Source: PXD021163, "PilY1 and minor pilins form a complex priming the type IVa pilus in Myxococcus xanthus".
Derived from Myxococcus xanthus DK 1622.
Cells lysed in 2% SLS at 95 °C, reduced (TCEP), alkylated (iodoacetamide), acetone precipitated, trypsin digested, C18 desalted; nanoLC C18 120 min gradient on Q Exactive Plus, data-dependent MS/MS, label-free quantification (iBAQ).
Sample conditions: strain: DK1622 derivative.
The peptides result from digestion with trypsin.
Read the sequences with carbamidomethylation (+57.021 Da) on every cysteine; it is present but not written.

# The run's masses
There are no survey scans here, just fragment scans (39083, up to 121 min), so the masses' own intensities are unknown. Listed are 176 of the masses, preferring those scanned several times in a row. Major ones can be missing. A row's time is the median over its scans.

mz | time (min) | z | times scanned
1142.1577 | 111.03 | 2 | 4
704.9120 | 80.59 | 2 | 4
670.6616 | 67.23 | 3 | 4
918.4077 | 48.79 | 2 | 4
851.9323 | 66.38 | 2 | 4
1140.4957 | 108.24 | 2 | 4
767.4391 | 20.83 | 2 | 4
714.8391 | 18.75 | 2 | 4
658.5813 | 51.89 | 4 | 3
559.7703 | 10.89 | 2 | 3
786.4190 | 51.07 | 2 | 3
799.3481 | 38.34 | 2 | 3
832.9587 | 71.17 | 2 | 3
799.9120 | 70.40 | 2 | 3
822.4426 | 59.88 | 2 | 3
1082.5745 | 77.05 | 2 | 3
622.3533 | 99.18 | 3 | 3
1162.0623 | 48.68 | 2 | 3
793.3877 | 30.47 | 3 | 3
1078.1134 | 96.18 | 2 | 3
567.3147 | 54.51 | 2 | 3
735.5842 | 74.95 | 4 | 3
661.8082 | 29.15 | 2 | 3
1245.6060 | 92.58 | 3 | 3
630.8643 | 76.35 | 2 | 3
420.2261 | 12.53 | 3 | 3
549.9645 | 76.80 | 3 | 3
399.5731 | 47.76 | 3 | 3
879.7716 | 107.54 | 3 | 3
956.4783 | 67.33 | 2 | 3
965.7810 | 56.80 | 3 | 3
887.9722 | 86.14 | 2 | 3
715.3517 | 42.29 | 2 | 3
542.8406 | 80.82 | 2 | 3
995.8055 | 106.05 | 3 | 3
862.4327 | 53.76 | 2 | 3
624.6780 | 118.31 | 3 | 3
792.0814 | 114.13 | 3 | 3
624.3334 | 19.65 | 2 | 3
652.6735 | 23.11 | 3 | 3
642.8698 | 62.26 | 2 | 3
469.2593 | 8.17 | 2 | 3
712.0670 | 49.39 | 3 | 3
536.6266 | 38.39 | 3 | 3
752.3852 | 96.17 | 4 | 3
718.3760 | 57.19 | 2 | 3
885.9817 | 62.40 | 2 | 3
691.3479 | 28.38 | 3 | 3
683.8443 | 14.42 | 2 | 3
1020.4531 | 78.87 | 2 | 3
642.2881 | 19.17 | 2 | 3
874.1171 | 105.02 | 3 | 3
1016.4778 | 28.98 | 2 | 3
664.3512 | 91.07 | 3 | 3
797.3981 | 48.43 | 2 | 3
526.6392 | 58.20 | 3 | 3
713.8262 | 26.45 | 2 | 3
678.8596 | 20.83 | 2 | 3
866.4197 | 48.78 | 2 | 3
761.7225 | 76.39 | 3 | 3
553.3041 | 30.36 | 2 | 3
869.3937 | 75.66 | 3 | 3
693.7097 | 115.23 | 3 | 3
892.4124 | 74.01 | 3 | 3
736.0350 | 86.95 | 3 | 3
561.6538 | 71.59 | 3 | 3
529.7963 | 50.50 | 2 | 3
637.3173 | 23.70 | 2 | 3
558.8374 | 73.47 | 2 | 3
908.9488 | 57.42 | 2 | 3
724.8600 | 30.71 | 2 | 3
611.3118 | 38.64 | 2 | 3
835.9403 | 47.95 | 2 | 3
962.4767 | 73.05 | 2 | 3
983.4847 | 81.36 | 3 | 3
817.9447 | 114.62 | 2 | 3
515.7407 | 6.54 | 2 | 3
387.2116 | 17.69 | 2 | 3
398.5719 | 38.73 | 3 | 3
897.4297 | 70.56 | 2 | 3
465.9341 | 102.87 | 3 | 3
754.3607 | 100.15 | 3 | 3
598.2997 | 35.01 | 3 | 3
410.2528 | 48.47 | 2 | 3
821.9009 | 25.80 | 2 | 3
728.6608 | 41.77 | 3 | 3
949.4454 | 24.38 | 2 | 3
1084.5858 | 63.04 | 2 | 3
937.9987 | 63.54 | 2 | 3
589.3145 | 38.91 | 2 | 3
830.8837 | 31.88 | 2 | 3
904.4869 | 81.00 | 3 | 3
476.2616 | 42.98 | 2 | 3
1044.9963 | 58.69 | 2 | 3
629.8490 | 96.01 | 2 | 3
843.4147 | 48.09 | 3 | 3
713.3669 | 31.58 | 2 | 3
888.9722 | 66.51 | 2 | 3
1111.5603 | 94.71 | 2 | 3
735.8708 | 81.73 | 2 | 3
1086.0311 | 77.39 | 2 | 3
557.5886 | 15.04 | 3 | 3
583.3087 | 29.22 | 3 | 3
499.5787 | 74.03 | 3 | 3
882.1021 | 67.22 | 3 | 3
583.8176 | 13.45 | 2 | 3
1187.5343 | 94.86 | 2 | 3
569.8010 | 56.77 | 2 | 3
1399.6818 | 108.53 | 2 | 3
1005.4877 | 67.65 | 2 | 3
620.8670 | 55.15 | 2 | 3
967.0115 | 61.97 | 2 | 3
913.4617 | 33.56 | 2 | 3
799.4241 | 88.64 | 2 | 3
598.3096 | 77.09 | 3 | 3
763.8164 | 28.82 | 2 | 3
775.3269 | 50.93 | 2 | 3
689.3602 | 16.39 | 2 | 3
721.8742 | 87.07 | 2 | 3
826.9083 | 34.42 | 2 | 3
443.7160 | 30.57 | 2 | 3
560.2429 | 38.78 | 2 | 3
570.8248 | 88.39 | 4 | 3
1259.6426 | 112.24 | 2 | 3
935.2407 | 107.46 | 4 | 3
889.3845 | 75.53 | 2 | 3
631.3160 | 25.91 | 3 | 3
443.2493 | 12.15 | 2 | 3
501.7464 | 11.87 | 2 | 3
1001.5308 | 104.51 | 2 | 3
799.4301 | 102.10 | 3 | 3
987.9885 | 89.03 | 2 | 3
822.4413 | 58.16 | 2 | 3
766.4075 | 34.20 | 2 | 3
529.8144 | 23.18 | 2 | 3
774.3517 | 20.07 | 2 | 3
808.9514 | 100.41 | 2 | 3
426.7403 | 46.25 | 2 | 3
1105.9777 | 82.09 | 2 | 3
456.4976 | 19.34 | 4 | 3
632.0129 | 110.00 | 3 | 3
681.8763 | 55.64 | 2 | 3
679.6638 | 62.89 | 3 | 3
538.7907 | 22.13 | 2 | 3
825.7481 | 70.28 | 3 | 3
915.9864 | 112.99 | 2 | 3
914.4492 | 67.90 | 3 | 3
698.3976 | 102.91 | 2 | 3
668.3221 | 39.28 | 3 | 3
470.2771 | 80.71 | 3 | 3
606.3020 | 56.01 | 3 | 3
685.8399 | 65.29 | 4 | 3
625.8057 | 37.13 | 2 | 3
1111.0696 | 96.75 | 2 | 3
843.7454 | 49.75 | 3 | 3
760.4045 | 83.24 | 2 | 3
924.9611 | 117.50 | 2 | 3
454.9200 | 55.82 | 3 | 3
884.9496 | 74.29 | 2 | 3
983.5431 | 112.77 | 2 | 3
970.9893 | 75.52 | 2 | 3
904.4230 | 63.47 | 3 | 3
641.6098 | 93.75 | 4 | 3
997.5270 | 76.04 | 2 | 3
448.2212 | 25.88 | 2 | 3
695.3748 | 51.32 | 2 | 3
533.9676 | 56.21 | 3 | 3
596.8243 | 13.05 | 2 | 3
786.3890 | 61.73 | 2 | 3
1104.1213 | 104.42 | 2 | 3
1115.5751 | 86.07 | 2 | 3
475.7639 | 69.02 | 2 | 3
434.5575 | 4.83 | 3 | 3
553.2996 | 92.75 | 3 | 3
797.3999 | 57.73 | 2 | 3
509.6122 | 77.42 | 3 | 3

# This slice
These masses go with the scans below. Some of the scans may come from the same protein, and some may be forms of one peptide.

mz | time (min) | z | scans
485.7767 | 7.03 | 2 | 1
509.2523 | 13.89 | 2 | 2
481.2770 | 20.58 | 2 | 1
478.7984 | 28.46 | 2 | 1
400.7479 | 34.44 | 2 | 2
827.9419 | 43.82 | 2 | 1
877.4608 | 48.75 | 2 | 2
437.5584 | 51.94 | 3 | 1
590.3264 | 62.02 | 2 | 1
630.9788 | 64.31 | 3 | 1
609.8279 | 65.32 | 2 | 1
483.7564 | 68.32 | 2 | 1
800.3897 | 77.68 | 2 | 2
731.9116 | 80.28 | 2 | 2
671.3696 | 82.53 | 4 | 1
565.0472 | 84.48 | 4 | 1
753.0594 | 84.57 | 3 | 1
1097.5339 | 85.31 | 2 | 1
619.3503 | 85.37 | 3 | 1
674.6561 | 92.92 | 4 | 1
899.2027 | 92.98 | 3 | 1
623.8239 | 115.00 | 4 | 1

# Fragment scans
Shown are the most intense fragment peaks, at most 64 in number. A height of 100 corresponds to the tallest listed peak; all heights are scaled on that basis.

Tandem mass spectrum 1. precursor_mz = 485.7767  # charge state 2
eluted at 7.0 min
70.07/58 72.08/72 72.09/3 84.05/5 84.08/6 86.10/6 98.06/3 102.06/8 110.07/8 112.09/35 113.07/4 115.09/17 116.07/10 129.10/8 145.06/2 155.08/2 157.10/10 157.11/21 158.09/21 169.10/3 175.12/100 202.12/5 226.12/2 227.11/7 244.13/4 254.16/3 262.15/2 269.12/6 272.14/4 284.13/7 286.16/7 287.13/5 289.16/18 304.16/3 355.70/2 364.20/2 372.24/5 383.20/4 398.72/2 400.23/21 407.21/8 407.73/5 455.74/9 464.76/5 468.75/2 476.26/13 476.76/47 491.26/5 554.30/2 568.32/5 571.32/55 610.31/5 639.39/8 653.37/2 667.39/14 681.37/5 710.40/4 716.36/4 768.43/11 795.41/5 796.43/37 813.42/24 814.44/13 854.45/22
Peak annotations: 175.12 -> y1 +R | 304.16 -> y2 +E | 571.32 -> y5 +PAV | 286.16 -> y5²⁺ | 407.73 -> y7²⁺ +SR | 157.10 -> b2 +VG | 244.13 -> b3 +S | 400.23 -> b4 +R | 568.32 -> b6 +PA | 667.39 -> b7 +V | 796.43 -> b8 +E | 398.72 -> b8²⁺ | 157.11 -> y1-H2O | 158.09 -> y1-NH3 | 287.13 -> y2-NH3 | 554.30 -> y5-NH3 | 710.40 -> y6-NH3 | 355.70 -> y6-NH3²⁺ | 854.45 -> y8-NH3 | 226.12 -> b3-H2O | 383.20 -> b4-NH3 | 129.10 -> a2 | 372.24 -> a4 | 639.39 -> a7 | 768.43 -> a8 | 145.06 -> internal GS | 169.10 -> internal PA | 70.07 -> P immonium | 72.08 -> V immonium | 84.05 -> E-H2O immonium | 102.06 -> E immonium | 112.09 -> R-NH3 immonium
Interpretation: VGSRPAVER [99%]
Probably co-isolated: RPGLQEGGR, charge 2, m/z 485.27; its peaks: 254.16 -> b2 | 289.16 -> y3 | 681.37 -> b6 | 716.36 -> y7 | 795.41 -> b8 | 813.42 -> y8

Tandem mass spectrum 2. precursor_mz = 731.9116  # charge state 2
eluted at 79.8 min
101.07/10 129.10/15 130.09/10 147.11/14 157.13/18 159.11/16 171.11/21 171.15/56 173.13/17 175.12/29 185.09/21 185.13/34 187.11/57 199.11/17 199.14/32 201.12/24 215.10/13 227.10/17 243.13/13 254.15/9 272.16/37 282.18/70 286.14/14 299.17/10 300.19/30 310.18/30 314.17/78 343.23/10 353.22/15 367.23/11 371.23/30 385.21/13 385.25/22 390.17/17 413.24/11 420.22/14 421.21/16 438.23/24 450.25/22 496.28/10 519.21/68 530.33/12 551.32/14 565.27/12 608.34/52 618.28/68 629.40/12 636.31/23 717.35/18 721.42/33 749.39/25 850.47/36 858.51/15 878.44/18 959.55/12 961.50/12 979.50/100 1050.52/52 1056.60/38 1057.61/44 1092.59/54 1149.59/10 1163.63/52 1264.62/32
Peak annotations: 147.11 -> y1 +K | 310.18 -> y2 +Y | 438.23 -> y3 +Q | 551.32 -> y4 +L | 608.34 -> y5 +G | 721.42 -> y6 +L | 850.47 -> y7 +E | 1092.59 -> y9 +LE | 1163.63 -> y10 +A | 187.11 -> b2 +VS | 300.19 -> b3 +I | 371.23 -> b4 +A | 129.10 -> y1-H2O | 130.09 -> y1-NH3 | 420.22 -> y3-H2O | 421.21 -> y3-NH3 | 961.50 -> y8-H2O | 282.18 -> b3-H2O | 353.22 -> b4-H2O | 159.11 -> a2 | 343.23 -> a4 | 254.15 -> internal SIA-H2O | 272.16 -> internal SIA | 299.17 -> internal GLQ | 314.17 -> internal ALE | 385.25 -> internal SIAL | 413.24 -> internal ELGL | 101.07 -> Q immonium
Interpretation: VSIALEELGLQYK [99%]

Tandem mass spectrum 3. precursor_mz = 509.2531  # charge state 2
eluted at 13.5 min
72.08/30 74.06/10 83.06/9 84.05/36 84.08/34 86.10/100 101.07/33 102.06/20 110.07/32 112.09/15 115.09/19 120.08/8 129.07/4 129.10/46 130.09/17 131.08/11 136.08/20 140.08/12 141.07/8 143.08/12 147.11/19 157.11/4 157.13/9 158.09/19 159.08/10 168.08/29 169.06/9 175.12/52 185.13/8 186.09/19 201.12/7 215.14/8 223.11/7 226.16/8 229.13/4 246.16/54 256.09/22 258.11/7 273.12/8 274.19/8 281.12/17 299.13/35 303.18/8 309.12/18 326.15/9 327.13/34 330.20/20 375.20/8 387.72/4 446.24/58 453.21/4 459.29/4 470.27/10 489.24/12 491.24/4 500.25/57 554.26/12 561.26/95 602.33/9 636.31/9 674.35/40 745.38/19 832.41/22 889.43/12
Peak annotations: 175.12 -> y1 +R | 246.16 -> y2 +A | 375.20 -> y3 +E | 446.24 -> y4 +A | 561.26 -> y5 +D | 674.35 -> y6 +L | 745.38 -> y7 +A | 832.41 -> y8 +S | 889.43 -> y9 +G | 186.09 -> b2 +QG | 273.12 -> b3 +S | 157.11 -> y1-H2O | 229.13 -> y2-NH3 | 168.08 -> b2-H2O | 169.06 -> b2-NH3 | 256.09 -> b3-NH3 | 326.15 -> b4-H2O | 327.13 -> b4-NH3 | 554.26 -> b6-H2O | 101.07 -> a1 | 158.09 -> a2 | 500.25 -> parent-H2O²⁺ | 131.08 -> internal SA-CO | 141.07 -> internal SA-H2O | 157.13 -> internal AL-CO | 159.08 -> internal SA | 185.13 -> internal AL | 84.05 -> E-H2O immonium | 86.10 -> L/I immonium | 102.06 -> E immonium | 112.09 -> R-NH3 immonium
Interpretation: QGSALDAEAR [99%]

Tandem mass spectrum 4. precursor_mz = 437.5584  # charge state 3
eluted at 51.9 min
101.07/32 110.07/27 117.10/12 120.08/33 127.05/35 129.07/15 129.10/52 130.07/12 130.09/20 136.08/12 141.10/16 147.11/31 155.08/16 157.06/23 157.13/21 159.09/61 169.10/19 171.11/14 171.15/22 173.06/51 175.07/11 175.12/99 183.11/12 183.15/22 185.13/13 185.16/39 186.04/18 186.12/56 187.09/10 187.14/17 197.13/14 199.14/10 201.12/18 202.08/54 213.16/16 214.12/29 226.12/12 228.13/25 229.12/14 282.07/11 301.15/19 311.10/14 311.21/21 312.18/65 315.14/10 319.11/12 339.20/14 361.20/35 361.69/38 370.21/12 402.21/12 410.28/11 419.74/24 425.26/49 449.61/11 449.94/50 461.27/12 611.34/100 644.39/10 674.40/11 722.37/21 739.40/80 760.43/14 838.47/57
Peak annotations: 175.12 -> y1 +R | 312.18 -> y2 +H | 425.26 -> y3 +L | 611.34 -> y4 +W | 739.40 -> y5 +Q | 370.21 -> y5²⁺ | 838.47 -> y6 +V | 419.74 -> y6²⁺ | 173.06 -> b2 +GN(deam) | 722.37 -> y5-NH3 | 361.69 -> y5-NH3²⁺ | 301.15 -> internal SNV | 101.07 -> Q immonium | 110.07 -> H immonium | 159.09 -> W immonium
Interpretation: GN(deam)SNVVQWLHR [95%]

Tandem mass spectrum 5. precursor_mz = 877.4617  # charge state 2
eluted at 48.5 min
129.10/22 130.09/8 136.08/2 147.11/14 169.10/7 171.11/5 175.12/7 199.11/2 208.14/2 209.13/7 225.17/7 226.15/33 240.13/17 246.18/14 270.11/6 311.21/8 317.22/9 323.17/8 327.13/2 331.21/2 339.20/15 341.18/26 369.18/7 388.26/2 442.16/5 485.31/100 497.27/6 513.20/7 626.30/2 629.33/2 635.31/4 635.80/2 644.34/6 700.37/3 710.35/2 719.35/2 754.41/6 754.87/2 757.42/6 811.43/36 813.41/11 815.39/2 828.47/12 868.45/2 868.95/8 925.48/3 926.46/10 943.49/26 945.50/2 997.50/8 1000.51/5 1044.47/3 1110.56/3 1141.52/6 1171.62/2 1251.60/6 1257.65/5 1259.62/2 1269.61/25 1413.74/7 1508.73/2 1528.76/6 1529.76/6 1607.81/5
Peak annotations: no assignments
Interpretation: no confident match

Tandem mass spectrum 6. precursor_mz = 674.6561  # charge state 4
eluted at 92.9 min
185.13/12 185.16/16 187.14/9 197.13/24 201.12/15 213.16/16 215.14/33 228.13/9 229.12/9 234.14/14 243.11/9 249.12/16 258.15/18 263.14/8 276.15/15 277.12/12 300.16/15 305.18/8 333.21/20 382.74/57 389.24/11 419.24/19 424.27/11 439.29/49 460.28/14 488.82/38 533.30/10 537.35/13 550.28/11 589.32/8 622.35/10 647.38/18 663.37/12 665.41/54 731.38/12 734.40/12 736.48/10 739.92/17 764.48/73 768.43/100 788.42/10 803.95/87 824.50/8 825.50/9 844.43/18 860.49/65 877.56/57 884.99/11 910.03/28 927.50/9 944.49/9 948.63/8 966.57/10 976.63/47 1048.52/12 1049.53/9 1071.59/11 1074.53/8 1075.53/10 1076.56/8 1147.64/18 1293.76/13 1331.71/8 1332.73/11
Peak annotations: 276.15 -> y2 +EK | 389.24 -> y3 +L | 460.28 -> y4 +A | 589.32 -> y5 +E | 1293.76 -> y11 | 647.38 -> y11²⁺ | 739.92 -> y13²⁺ +GQ | 768.43 -> y14²⁺ +G | 803.95 -> y15²⁺ +A | 860.49 -> y16²⁺ +L | 910.03 -> y17²⁺ +V | 966.57 -> y18²⁺ +L | 424.27 -> b4 | 537.35 -> b5 +L | 665.41 -> b6 +Q | 333.21 -> b6²⁺ | 764.48 -> b7 +V | 382.74 -> b7²⁺ | 877.56 -> b8 +L | 439.29 -> b8²⁺ | 976.63 -> b9 +V | 488.82 -> b9²⁺ | 258.15 -> y2-H2O | 736.48 -> a7 | 948.63 -> a9 | 185.13 -> internal LA | 185.16 -> internal VL-CO | 213.16 -> internal VL | 228.13 -> internal QV | 243.11 -> internal GGQ
Interpretation: RLPGLQVLVLAGGQPIRPQLEALEK [99%]

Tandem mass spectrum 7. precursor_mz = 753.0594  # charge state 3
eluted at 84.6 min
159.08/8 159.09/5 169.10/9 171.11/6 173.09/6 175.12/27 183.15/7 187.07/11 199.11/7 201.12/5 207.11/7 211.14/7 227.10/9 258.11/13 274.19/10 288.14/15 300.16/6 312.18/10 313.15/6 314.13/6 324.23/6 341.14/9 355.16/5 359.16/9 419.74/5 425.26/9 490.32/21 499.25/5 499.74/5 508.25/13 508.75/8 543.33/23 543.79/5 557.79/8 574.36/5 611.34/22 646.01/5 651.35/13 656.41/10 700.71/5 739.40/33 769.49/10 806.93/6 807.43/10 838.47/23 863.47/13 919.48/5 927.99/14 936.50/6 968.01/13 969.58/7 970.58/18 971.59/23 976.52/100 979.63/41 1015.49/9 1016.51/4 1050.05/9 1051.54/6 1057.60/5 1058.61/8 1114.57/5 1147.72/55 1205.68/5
Relative to scan 4, this peptide measures about 946.50 Da heavier. The peaks in common include scan 4's y1, y2, y3, y4, y5, y6 and y6²⁺.
Peak annotations: 175.12 -> y1 +R | 312.18 -> y2 +H | 425.26 -> y3 +L | 611.34 -> y4 +W | 739.40 -> y5 +Q | 838.47 -> y6 +V | 419.74 -> y6²⁺ | 806.93 -> y13²⁺ | 863.47 -> y14²⁺ +L | 927.99 -> y15²⁺ +E | 976.52 -> y16²⁺ +P | 651.35 -> y16³⁺ | 1050.05 -> y17²⁺ +F | 159.08 -> b2 +AS | 919.48 -> y15-NH3²⁺ | 968.01 -> y16-NH3²⁺ | 288.14 -> b3-H2O | 159.09 -> W immonium | 807.43 -> y13²⁺ 13C
Interpretation: ASFPELFRGNSNVVQWLHR [99%]

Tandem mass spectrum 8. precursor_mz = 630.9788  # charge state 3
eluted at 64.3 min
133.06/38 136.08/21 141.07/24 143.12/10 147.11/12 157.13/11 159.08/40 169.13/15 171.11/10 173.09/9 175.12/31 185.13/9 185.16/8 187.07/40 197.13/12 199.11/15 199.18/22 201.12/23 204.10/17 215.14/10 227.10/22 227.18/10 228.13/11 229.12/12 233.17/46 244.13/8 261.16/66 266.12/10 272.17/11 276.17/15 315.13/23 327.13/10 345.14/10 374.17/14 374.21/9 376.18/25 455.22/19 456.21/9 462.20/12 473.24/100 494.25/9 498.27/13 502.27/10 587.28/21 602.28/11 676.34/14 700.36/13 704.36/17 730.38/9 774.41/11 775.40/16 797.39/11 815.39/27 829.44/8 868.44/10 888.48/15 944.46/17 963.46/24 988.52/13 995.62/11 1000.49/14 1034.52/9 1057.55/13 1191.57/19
Peak annotations: 147.11 -> y1 +K | 261.16 -> y2 +N | 376.18 -> y3 +N(deam) | 473.24 -> y4 +P | 587.28 -> y5 +N | 700.36 -> y6 +I | 815.39 -> y7 +D | 187.07 -> b2 +GE | 315.13 -> b3 +Q | 462.20 -> b4 +F | 963.46 -> b8 | 1191.57 -> b10 +LD | 244.13 -> y2-NH3 | 455.22 -> y4-H2O | 456.21 -> y4-NH3 | 159.08 -> a2 | 199.11 -> internal PE-CO | 201.12 -> internal LD-CO | 227.10 -> internal PE | 228.13 -> internal IN | 229.12 -> internal LD | 276.17 -> internal FK | 327.13 -> internal NPN(deam) | 374.17 -> internal PEF | 502.27 -> internal FKPE | 602.28 -> internal PEFLD
Interpretation: GEQFKPEFLDINPN(deam)NK [90%]; GEQFKPEFLDINPNN(deam)K [5%]
Same sequence; the site is what is uncertain.

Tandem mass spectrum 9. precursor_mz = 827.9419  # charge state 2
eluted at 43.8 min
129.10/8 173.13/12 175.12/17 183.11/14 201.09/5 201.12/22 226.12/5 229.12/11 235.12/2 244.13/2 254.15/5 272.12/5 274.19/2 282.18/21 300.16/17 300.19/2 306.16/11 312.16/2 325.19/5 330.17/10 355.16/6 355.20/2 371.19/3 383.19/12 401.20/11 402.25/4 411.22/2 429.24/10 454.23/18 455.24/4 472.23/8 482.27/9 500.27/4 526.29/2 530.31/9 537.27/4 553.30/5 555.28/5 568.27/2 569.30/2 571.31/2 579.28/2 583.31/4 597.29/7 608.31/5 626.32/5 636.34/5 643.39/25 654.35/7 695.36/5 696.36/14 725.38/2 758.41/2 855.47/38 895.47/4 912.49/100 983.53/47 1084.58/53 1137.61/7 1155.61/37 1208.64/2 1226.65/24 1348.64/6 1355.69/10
Peak annotations: 175.12 -> y1 +R | 274.19 -> y2 +V | 402.25 -> y3 +Q | 530.31 -> y4 +Q | 643.39 -> y5 +I | 758.41 -> y6 +D | 855.47 -> y7 +P | 912.49 -> y8 +G | 983.53 -> y9 +A | 1084.58 -> y10 +T | 1155.61 -> y11 +A | 1226.65 -> y12 +A | 1355.69 -> y13 +E | 201.12 -> b2 +VT | 300.19 -> b3 +V | 429.24 -> b4 +E | 500.27 -> b5 +A | 571.31 -> b6 +A | 895.47 -> y8-NH3 | 1137.61 -> y11-H2O | 569.30 -> y11-H2O²⁺ | 1208.64 -> y12-H2O | 183.11 -> b2-H2O | 282.18 -> b3-H2O | 411.22 -> b4-H2O | 482.27 -> b5-H2O | 553.30 -> b6-H2O | 654.35 -> b7-H2O | 725.38 -> b8-H2O | 173.13 -> a2 | 201.09 -> internal EA | 226.12 -> internal AGP | 229.12 -> internal VE | 244.13 -> internal AAT | 272.12 -> internal EAA | 300.16 -> internal VEA | 312.16 -> internal TVE-H2O | 330.17 -> internal TVE | 371.19 -> internal VEAA | 383.19 -> internal GPDI | 401.20 -> internal TVEA | 454.23 -> internal PDIQ
Interpretation: VTVEAATAGPDIQQVR [99%]

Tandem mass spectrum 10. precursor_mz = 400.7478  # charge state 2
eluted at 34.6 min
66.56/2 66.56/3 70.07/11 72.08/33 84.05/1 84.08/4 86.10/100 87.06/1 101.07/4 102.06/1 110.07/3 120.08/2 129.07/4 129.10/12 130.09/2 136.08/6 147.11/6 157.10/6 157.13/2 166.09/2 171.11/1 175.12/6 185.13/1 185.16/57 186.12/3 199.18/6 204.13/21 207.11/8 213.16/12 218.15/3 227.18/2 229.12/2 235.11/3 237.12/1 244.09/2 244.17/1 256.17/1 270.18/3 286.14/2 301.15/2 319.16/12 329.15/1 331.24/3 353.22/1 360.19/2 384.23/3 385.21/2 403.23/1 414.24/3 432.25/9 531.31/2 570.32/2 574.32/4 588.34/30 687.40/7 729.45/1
Peak annotations: 147.11 -> y1 +K | 204.13 -> y2 +G | 319.16 -> y3 +D | 432.25 -> y4 +L | 531.31 -> y5 +V | 588.34 -> y6 +G | 687.40 -> y7 +V | 213.16 -> b2 +LV | 270.18 -> b3 +G | 129.10 -> y1-H2O | 130.09 -> y1-NH3 | 186.12 -> y2-H2O | 301.15 -> y3-H2O | 414.24 -> y4-H2O | 570.32 -> y6-H2O | 185.16 -> a2 | 157.10 -> internal VG | 229.12 -> internal LD | 256.17 -> internal VGV | 286.14 -> internal LDG | 385.21 -> internal GVLD | 72.08 -> V immonium | 84.08 -> K-NH3 immonium | 86.10 -> L/I immonium
Interpretation: LVGVLDGK [99%]

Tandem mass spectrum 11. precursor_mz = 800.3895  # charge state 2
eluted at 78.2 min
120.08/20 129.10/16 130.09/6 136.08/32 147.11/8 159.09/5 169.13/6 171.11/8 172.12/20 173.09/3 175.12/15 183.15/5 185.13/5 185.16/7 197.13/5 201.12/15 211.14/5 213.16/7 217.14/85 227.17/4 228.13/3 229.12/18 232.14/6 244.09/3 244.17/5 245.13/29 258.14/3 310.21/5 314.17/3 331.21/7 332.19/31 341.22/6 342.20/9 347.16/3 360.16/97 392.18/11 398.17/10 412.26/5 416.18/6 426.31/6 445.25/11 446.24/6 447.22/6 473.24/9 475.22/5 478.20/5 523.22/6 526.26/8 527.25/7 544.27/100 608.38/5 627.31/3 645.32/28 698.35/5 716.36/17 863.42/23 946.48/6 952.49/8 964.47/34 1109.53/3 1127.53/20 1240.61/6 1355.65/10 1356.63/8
Peak annotations: 147.11 -> y1 +K | 332.19 -> y3 +GQ | 447.22 -> y4 +N(deam) | 544.27 -> y5 +P | 645.32 -> y6 +T | 716.36 -> y7 +A | 863.42 -> y8 +F | 964.47 -> y9 +T | 1127.53 -> y10 +Y | 1240.61 -> y11 +L | 1355.65 -> y12 +D | 245.13 -> b2 +MI | 360.16 -> b3 +D | 473.24 -> b4 +L | 129.10 -> y1-H2O | 130.09 -> y1-NH3 | 258.14 -> y2-NH3 | 627.31 -> y6-H2O | 698.35 -> y7-H2O | 1109.53 -> y10-H2O | 217.14 -> a2 | 445.25 -> a4 | 173.09 -> internal AT | 201.12 -> internal ID-CO | 229.12 -> internal ID | 342.20 -> internal IDL | 392.18 -> internal DLY | 398.17 -> internal PN(deam)GQ | 120.08 -> F immonium | 136.08 -> Y immonium
Interpretation: MIDLYTFATPN(deam)GQK [98%]

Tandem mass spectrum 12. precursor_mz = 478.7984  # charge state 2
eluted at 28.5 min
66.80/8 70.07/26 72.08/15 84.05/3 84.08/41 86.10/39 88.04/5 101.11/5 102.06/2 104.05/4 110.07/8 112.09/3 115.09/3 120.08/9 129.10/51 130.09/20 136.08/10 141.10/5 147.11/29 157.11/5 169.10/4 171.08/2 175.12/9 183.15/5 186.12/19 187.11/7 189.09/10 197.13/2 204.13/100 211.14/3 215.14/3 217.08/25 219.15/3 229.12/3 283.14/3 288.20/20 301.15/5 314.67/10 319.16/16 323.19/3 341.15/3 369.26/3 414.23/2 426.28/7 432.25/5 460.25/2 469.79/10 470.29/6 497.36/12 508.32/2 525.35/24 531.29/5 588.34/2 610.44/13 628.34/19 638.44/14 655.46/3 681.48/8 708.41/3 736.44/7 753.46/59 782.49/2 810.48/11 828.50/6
Against scan 10, this peptide measures about 156.10 Da heavier. The peaks in common include that scan's y1, y2, y3, y4 and y6. Moved by the same mass: that scan's b2 to 369.26 (b3 here), b3 to 426.28 (b4 here).
Peak annotations: 147.11 -> y1 +K | 204.13 -> y2 +G | 319.16 -> y3 +D | 432.25 -> y4 +L | 588.34 -> y6 +GV | 369.26 -> b3 +RLV | 426.28 -> b4 +G | 525.35 -> b5 +V | 638.44 -> b6 +L | 753.46 -> b7 +D | 810.48 -> b8 +G | 129.10 -> y1-H2O | 130.09 -> y1-NH3 | 186.12 -> y2-H2O | 187.11 -> y2-NH3 | 301.15 -> y3-H2O | 414.23 -> y4-H2O | 508.32 -> b5-NH3 | 736.44 -> b7-NH3 | 497.36 -> a5 | 610.44 -> a6 | 782.49 -> a8 | 469.79 -> parent-H2O²⁺ | 470.29 -> parent-NH3²⁺ | 229.12 -> internal LD | 72.08 -> V immonium | 84.08 -> K-NH3 immonium | 86.10 -> L/I immonium | 88.04 -> D immonium | 101.11 -> K immonium | 112.09 -> R-NH3 immonium
Interpretation: RLVGVLDGK [99%]

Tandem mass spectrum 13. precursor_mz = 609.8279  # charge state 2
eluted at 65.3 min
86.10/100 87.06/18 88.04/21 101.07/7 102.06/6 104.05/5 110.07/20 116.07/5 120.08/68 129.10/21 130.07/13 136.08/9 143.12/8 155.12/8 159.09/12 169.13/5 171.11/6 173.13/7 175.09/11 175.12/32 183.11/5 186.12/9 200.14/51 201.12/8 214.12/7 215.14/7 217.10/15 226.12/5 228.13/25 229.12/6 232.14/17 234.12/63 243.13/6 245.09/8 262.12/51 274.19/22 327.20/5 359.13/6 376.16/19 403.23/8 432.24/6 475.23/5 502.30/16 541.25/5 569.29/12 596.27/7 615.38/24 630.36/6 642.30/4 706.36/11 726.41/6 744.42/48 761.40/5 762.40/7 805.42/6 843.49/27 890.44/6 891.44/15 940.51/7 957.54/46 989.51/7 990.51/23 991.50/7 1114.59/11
Peak annotations: 175.12 -> y1 +R | 274.19 -> y2 +V | 403.23 -> y3 +E | 502.30 -> y4 +V | 615.38 -> y5 +L | 744.42 -> y6 +E | 843.49 -> y7 +V | 957.54 -> y8 +N | 262.12 -> b2 +NF | 376.16 -> b3 +N | 475.23 -> b4 +V | 726.41 -> y6-H2O | 940.51 -> y8-NH3 | 245.09 -> b2-NH3 | 359.13 -> b3-NH3 | 87.06 -> a1 | 234.12 -> a2 | 186.12 -> internal NV-CO | 201.12 -> internal VE-CO | 214.12 -> internal NV | 215.14 -> internal EL-CO | 229.12 -> internal VE | 243.13 -> internal EL | 86.10 -> L/I immonium | 102.06 -> E immonium | 120.08 -> F immonium
Interpretation: NFNVELVEVR [99%]
Probably co-isolated: NKDFTDRDAQVLGLSTDSEFVHHAWR, charge 5, m/z 609.70; its peaks: 432.24 -> y3 | 569.29 -> y4 | 706.36 -> y5 | 805.42 -> y6

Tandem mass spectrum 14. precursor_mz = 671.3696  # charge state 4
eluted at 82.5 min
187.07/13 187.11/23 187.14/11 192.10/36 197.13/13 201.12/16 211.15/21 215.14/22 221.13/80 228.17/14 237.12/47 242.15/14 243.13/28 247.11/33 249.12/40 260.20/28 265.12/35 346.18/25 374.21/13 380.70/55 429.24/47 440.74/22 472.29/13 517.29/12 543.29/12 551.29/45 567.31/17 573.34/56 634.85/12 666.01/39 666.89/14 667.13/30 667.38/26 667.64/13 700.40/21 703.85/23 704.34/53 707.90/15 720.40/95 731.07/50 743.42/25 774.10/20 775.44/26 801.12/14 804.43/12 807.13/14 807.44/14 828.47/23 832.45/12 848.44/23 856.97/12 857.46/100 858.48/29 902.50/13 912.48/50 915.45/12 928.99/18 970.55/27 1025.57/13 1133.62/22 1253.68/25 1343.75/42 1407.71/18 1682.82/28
Peak annotations: 472.29 -> y4 | 573.34 -> y5 +T | 720.40 -> y6 +F | 857.46 -> y7 +H | 429.24 -> y7²⁺ | 970.55 -> y8 +L | 1133.62 -> y9 +Y | 567.31 -> y9²⁺ | 1343.75 -> y11 +PL | 707.90 -> y12²⁺ +A | 828.47 -> y15²⁺ +GLA | 731.07 -> y20³⁺ | 265.12 -> b2 +YT | 743.42 -> b7 | 440.74 -> b8²⁺ +H | 634.85 -> b12²⁺ | 775.44 -> b15²⁺ +APL | 517.29 -> b15³⁺ | 856.97 -> b16²⁺ +Y | 247.11 -> b2-H2O | 346.18 -> b3-H2O | 848.44 -> b16-NH3²⁺ | 237.12 -> a2 | 201.12 -> internal TV | 211.15 -> internal PL | 221.13 -> internal FT-CO | 228.17 -> internal VK | 242.15 -> internal GLA | 249.12 -> internal FT | 374.21 -> internal PLY
Interpretation: YTVKPGPHFGLAAPLYLHFTSPIR [99%]

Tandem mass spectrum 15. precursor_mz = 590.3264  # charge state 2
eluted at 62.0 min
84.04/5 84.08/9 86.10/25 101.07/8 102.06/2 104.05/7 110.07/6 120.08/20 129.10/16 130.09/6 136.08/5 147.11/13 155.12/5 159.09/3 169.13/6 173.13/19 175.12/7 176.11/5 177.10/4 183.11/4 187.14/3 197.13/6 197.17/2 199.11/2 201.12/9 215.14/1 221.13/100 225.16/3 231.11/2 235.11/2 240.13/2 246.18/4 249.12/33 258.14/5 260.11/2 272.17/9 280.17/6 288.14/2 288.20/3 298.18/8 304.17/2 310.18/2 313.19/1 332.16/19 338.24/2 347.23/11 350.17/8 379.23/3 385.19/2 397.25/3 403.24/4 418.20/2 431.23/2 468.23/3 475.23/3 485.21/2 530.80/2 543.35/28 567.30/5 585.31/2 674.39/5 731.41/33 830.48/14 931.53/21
Peak annotations: 147.11 -> y1 +K | 246.18 -> y2 +V | 347.23 -> y3 +T | 543.35 -> y5 +PV | 674.39 -> y6 +M | 731.41 -> y7 +G | 830.48 -> y8 +V | 931.53 -> y9 +T | 249.12 -> b2 +TF | 350.17 -> b3 +T | 129.10 -> y1-H2O | 130.09 -> y1-NH3 | 530.80 -> y10-H2O²⁺ | 231.11 -> b2-H2O | 332.16 -> b3-H2O | 431.23 -> b4-H2O | 221.13 -> a2 | 169.13 -> internal PV-CO | 173.13 -> internal TV-CO | 183.11 -> internal TV-H2O | 197.13 -> internal PV | 201.12 -> internal TV | 240.13 -> internal TVG-H2O | 258.14 -> internal TVG | 280.17 -> internal PVT-H2O | 288.14 -> internal VGM | 298.18 -> internal PVT | 385.19 -> internal VGMP | 397.25 -> internal PVTV | 84.08 -> K-NH3 immonium | 104.05 -> M immonium | 120.08 -> F immonium
Interpretation: TFTVGMPVTVK [99%]

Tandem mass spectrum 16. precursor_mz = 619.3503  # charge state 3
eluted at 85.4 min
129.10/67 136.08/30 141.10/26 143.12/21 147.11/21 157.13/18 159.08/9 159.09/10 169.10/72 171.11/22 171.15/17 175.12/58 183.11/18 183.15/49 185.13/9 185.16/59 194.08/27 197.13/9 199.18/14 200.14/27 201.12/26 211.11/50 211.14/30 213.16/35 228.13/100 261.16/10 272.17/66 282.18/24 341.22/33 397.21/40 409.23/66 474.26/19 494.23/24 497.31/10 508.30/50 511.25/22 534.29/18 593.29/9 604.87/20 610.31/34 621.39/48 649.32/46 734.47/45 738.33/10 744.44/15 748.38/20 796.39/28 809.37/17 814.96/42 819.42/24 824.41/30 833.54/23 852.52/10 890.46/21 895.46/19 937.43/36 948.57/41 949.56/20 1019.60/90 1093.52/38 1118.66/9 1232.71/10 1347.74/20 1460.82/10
Peak annotations: 175.12 -> y1 +R | 272.17 -> y2 +P | 409.23 -> y3 +H | 508.30 -> y4 +V | 621.39 -> y5 +L | 734.47 -> y6 +L | 833.54 -> y7 +V | 948.57 -> y8 +D | 1019.60 -> y9 +A | 1118.66 -> y10 +V | 1232.71 -> y11 +N | 1347.74 -> y12 +D | 1460.82 -> y13 +L | 814.96 -> y15²⁺ +PA | 228.13 -> b2 +VQ | 211.11 -> b2-NH3 | 200.14 -> a2 | 141.10 -> internal PA-CO | 143.12 -> internal VA-CO | 157.13 -> internal AL-CO | 169.10 -> internal PA | 171.11 -> internal VA | 185.13 -> internal AL | 282.18 -> internal PAL | 397.21 -> internal PALD | 511.25 -> internal PALDN
Interpretation: VQPALDNVADVLLVHPR [99%]
Probably co-isolated: LVGGVAVINVGAATETEMK, charge 3, m/z 620.34; its peaks: 147.11 -> y1 | 213.16 -> b2 | 497.31 -> b6 | 738.33 -> y6 | 809.37 -> y7 | 937.43 -> y9

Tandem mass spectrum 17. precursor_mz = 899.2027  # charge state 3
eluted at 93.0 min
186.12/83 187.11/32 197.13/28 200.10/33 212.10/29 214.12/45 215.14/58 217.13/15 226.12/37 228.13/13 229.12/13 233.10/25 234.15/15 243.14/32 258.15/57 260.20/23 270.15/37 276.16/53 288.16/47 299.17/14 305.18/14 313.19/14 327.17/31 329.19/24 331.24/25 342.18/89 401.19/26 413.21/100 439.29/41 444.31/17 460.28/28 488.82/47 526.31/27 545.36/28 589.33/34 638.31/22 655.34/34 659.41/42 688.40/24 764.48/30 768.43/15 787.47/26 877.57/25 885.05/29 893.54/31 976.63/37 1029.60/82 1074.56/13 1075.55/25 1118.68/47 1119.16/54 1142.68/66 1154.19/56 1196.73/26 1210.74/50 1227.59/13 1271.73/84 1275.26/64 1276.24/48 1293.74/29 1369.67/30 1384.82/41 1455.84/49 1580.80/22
Same neutral mass as scan 6, in a different charge state and at about the same time. Recurring here: scan 6's b8²⁺, b9, b9²⁺, y2, y4, y5, y11 and y14²⁺.
Peak annotations: 276.16 -> y2 +EK | 460.28 -> y4 +AL | 589.33 -> y5 +E | 1293.74 -> y11 | 768.43 -> y14²⁺ +GGQ | 764.48 -> b7 | 877.57 -> b8 +L | 439.29 -> b8²⁺ | 976.63 -> b9 +V | 488.82 -> b9²⁺ | 545.36 -> b10²⁺ +L | 885.05 -> b17²⁺ | 1118.68 -> b21²⁺ | 1154.19 -> b22²⁺ +A | 1210.74 -> b23²⁺ +L | 1275.26 -> b24²⁺ +E | 258.15 -> y2-H2O | 1384.82 -> b14-H2O | 893.54 -> parent-NH3³⁺ | 299.17 -> internal GLQ
Interpretation: RLPGLQVLVLAGGQPIRPQLEALEK [99%]

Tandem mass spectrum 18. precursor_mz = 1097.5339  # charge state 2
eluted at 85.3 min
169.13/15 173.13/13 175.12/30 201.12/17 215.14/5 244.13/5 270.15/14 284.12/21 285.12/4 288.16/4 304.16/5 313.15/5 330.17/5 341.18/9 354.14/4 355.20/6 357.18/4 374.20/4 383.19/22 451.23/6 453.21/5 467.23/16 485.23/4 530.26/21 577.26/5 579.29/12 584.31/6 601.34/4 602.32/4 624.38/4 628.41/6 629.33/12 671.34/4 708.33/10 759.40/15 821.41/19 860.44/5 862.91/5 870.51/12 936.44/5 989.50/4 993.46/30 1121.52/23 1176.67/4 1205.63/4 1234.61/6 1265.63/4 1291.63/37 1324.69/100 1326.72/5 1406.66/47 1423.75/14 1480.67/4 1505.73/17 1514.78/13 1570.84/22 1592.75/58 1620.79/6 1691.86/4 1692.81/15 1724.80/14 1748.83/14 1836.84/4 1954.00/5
Peak annotations: 175.12 -> y1 +R | 304.16 -> y2 +E | 451.23 -> y3 +F | 579.29 -> y4 +Q | 708.33 -> y5 +E | 821.41 -> y6 +L | 936.44 -> y7 +D | 993.46 -> y8 +G | 1121.52 -> y9 +Q | 1234.61 -> y10 +L | 1291.63 -> y11 +G | 1406.66 -> y12 +D | 1505.73 -> y13 +V | 1592.75 -> y14 +S | 1748.83 -> y16 +GV | 201.12 -> b2 +SL | 288.16 -> b3 +S | 602.32 -> b7 | 270.15 -> b3-H2O | 341.18 -> b4-H2O | 584.31 -> b7-H2O | 671.34 -> b8-H2O | 173.13 -> a2 | 244.13 -> internal SGV
Interpretation: SLSASGVSVDGLQGDLEQFER [99%]

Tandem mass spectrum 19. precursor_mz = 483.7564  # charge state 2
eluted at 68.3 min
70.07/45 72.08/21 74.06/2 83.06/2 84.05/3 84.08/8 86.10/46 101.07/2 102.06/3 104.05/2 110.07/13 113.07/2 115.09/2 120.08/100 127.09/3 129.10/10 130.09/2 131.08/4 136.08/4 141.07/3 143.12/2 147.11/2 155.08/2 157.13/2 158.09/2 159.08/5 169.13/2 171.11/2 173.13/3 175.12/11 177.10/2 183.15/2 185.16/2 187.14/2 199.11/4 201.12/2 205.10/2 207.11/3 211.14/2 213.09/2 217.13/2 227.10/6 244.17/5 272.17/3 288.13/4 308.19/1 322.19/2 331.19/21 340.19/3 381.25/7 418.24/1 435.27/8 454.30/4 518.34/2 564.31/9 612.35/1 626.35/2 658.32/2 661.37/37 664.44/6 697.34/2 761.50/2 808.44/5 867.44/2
Compared with scan 7, this peptide measures about 1290.66 Da lighter. Shared peaks include scan 7's b2 and y1. Moved by the same mass, divided by the ion's charge: that scan's y16²⁺ to 331.19 (y5²⁺ here).
Peak annotations: 175.12 -> y1 +R | 322.19 -> y2 +F | 435.27 -> y3 +L | 564.31 -> y4 +E | 661.37 -> y5 +P | 331.19 -> y5²⁺ | 808.44 -> y6 +F | 159.08 -> b2 +AS | 158.09 -> y1-NH3 | 418.24 -> y3-NH3 | 141.07 -> b2-H2O | 288.13 -> b3-H2O | 131.08 -> a2 | 199.11 -> internal PE-CO | 227.10 -> internal PE | 340.19 -> internal PEL | 70.07 -> P immonium | 84.05 -> E-H2O immonium | 86.10 -> L/I immonium | 102.06 -> E immonium | 120.08 -> F immonium
Interpretation: ASFPELFR [99%]

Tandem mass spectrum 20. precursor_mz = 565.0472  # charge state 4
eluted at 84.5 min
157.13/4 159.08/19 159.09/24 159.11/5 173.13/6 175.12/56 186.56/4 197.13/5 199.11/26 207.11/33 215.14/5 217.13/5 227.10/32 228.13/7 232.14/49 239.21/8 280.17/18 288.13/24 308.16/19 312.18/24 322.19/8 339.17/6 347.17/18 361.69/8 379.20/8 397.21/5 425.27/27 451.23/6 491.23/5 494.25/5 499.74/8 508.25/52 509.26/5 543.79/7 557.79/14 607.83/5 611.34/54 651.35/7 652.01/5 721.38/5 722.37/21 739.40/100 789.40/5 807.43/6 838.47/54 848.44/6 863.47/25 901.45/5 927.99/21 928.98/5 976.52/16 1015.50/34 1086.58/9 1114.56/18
The same neutral mass as scan 7, in a different charge state and at about the same time. Recurring here: that scan's y3, y4, y5, y6, y14²⁺, y15²⁺, y16²⁺ and y16³⁺.
Peak annotations: 175.12 -> y1 +R | 312.18 -> y2 +H | 425.27 -> y3 +L | 611.34 -> y4 +W | 739.40 -> y5 +Q | 838.47 -> y6 +V | 280.17 -> y6³⁺ | 863.47 -> y14²⁺ | 927.99 -> y15²⁺ +E | 976.52 -> y16²⁺ +P | 651.35 -> y16³⁺ | 159.08 -> b2 +AS | 722.37 -> y5-NH3 | 361.69 -> y5-NH3²⁺ | 288.13 -> b3-H2O | 494.25 -> b9-H2O²⁺ | 199.11 -> internal PE-CO | 227.10 -> internal PE | 228.13 -> internal VQ | 159.09 -> W immonium
Interpretation: ASFPELFRGNSNVVQWLHR [99%]

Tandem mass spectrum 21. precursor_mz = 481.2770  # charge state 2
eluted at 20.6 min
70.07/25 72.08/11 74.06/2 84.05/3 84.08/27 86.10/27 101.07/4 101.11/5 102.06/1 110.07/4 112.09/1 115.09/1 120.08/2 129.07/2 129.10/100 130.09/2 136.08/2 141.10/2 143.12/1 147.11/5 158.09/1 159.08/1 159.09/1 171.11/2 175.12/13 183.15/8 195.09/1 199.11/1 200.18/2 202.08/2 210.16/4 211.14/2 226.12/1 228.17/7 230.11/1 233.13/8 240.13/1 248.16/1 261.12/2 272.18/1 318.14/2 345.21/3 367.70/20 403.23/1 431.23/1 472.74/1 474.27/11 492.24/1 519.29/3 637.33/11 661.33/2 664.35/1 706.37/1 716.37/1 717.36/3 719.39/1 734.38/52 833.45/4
Peak annotations: 175.12 -> y1 +R | 474.27 -> y4 +GIE | 637.33 -> y5 +Y | 734.38 -> y6 +P | 367.70 -> y6²⁺ | 833.45 -> y7 +V | 228.17 -> b2 +KV | 158.09 -> y1-NH3 | 716.37 -> y6-H2O | 717.36 -> y6-NH3 | 210.16 -> b2-H2O | 211.14 -> b2-NH3 | 101.11 -> a1 | 200.18 -> a2 | 143.12 -> internal GI-CO | 171.11 -> internal GI | 233.13 -> internal PY-CO | 261.12 -> internal PY | 318.14 -> internal PYG | 431.23 -> internal PYGI | 70.07 -> P immonium | 72.08 -> V immonium | 84.05 -> E-H2O immonium | 84.08 -> K-NH3 immonium | 86.10 -> L/I immonium | 102.06 -> E immonium | 112.09 -> R-NH3 immonium | 136.08 -> Y immonium
Interpretation: KVPYGIER [99%]

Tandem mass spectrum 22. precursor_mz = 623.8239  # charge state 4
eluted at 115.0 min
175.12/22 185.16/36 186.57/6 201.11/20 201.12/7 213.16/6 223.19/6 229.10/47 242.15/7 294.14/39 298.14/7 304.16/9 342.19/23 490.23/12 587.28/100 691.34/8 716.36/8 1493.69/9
Peak annotations: 175.12 -> y1 +R | 304.16 -> y2 +E | 490.23 -> y4 +GE | 587.28 -> y5 +P | 294.14 -> y5²⁺ | 213.16 -> b2 +VL | 185.16 -> a2 | 201.11 -> internal PM-CO | 201.12 -> internal LS | 229.10 -> internal PM | 342.19 -> internal LPM
Interpretation: VLPMLPEALSSHWLSLMPGEER [60%]

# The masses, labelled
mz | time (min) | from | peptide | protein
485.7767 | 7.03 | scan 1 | VGSRPAVER | Glutathione S-transferase domain protein (Q1DDZ8)
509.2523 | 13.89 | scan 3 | QGSALDAEAR | exoribonuclease II (Q1DGB6)
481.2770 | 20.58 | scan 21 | KVPYGIER | Glutathione S-transferase domain protein (Q1DDZ8)
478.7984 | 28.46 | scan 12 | RLVGVLDGK | Glutathione S-transferase domain protein (Q1DDZ8)
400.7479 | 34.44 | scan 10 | LVGVLDGK | Glutathione S-transferase domain protein (Q1DDZ8)
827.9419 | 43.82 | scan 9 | VTVEAATAGPDIQQVR | dbpA
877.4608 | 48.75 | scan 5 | unknown | -
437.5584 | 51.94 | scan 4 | GN(deam)SNVVQWLHR | Glutathione S-transferase domain protein (Q1DDZ8)
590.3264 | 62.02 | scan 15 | TFTVGMPVTVK | exoribonuclease II (Q1DGB6)
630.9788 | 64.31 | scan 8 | GEQFKPEFLDINPN(deam)NK (site uncertain) | Glutathione S-transferase domain protein (Q1DDZ8)
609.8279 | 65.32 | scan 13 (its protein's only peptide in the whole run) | NFNVELVEVR | Sigma-54 factor interaction domain-containing protein (Q1CVS3) (rests on one peptide)
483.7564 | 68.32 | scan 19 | ASFPELFR | Glutathione S-transferase domain protein (Q1DDZ8)
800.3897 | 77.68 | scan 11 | MIDLYTFATPN(deam)GQK | Glutathione S-transferase domain protein (Q1DDZ8)
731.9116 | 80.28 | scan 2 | VSIALEELGLQYK | Glutathione S-transferase domain protein (Q1DDZ8)
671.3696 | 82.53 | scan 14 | YTVKPGPHFGLAAPLYLHFTSPIR | exoribonuclease II (Q1DGB6)
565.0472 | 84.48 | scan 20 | ASFPELFRGNSNVVQWLHR | Glutathione S-transferase domain protein (Q1DDZ8)
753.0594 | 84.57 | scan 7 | ASFPELFRGNSNVVQWLHR | Glutathione S-transferase domain protein (Q1DDZ8)
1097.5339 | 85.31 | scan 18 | SLSASGVSVDGLQGDLEQFER | dbpA
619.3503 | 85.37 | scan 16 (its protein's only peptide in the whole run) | VQPALDNVADVLLVHPR | OmpA family protein (Q1CVR9) (rests on one peptide)
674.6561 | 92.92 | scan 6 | RLPGLQVLVLAGGQPIRPQLEALEK | dbpA
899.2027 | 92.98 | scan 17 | RLPGLQVLVLAGGQPIRPQLEALEK | dbpA
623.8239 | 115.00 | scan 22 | VLPMLPEALSSHWLSLMPGEER (uncertain) | exoribonuclease II (Q1DGB6), if the peptide is right

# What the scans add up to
- Scans 1, 2, 4, 7, 8, 10, 11, 12, 19, 20 and 21: 10 peptides of Glutathione S-transferase domain protein (MXAN_0864, Q1DDZ8). These scans cover residues 1-27, 36-51, 124-131, 138-146 and 173-200 of its 208 residues.
- Scans 3, 14 and 15: 3 peptides of exoribonuclease II (MXAN_0024, Q1DGB6). These scans cover residues 225-234, 465-488 and 604-614 of its 631 residues. Scan 22 may belong here too.
- Scans 6, 9, 17 and 18: 3 peptides of ATP-independent RNA helicase DbpA (dbpA, Q1CXY8). These scans cover residues 95-119, 203-218 and 258-278 of its 461 residues.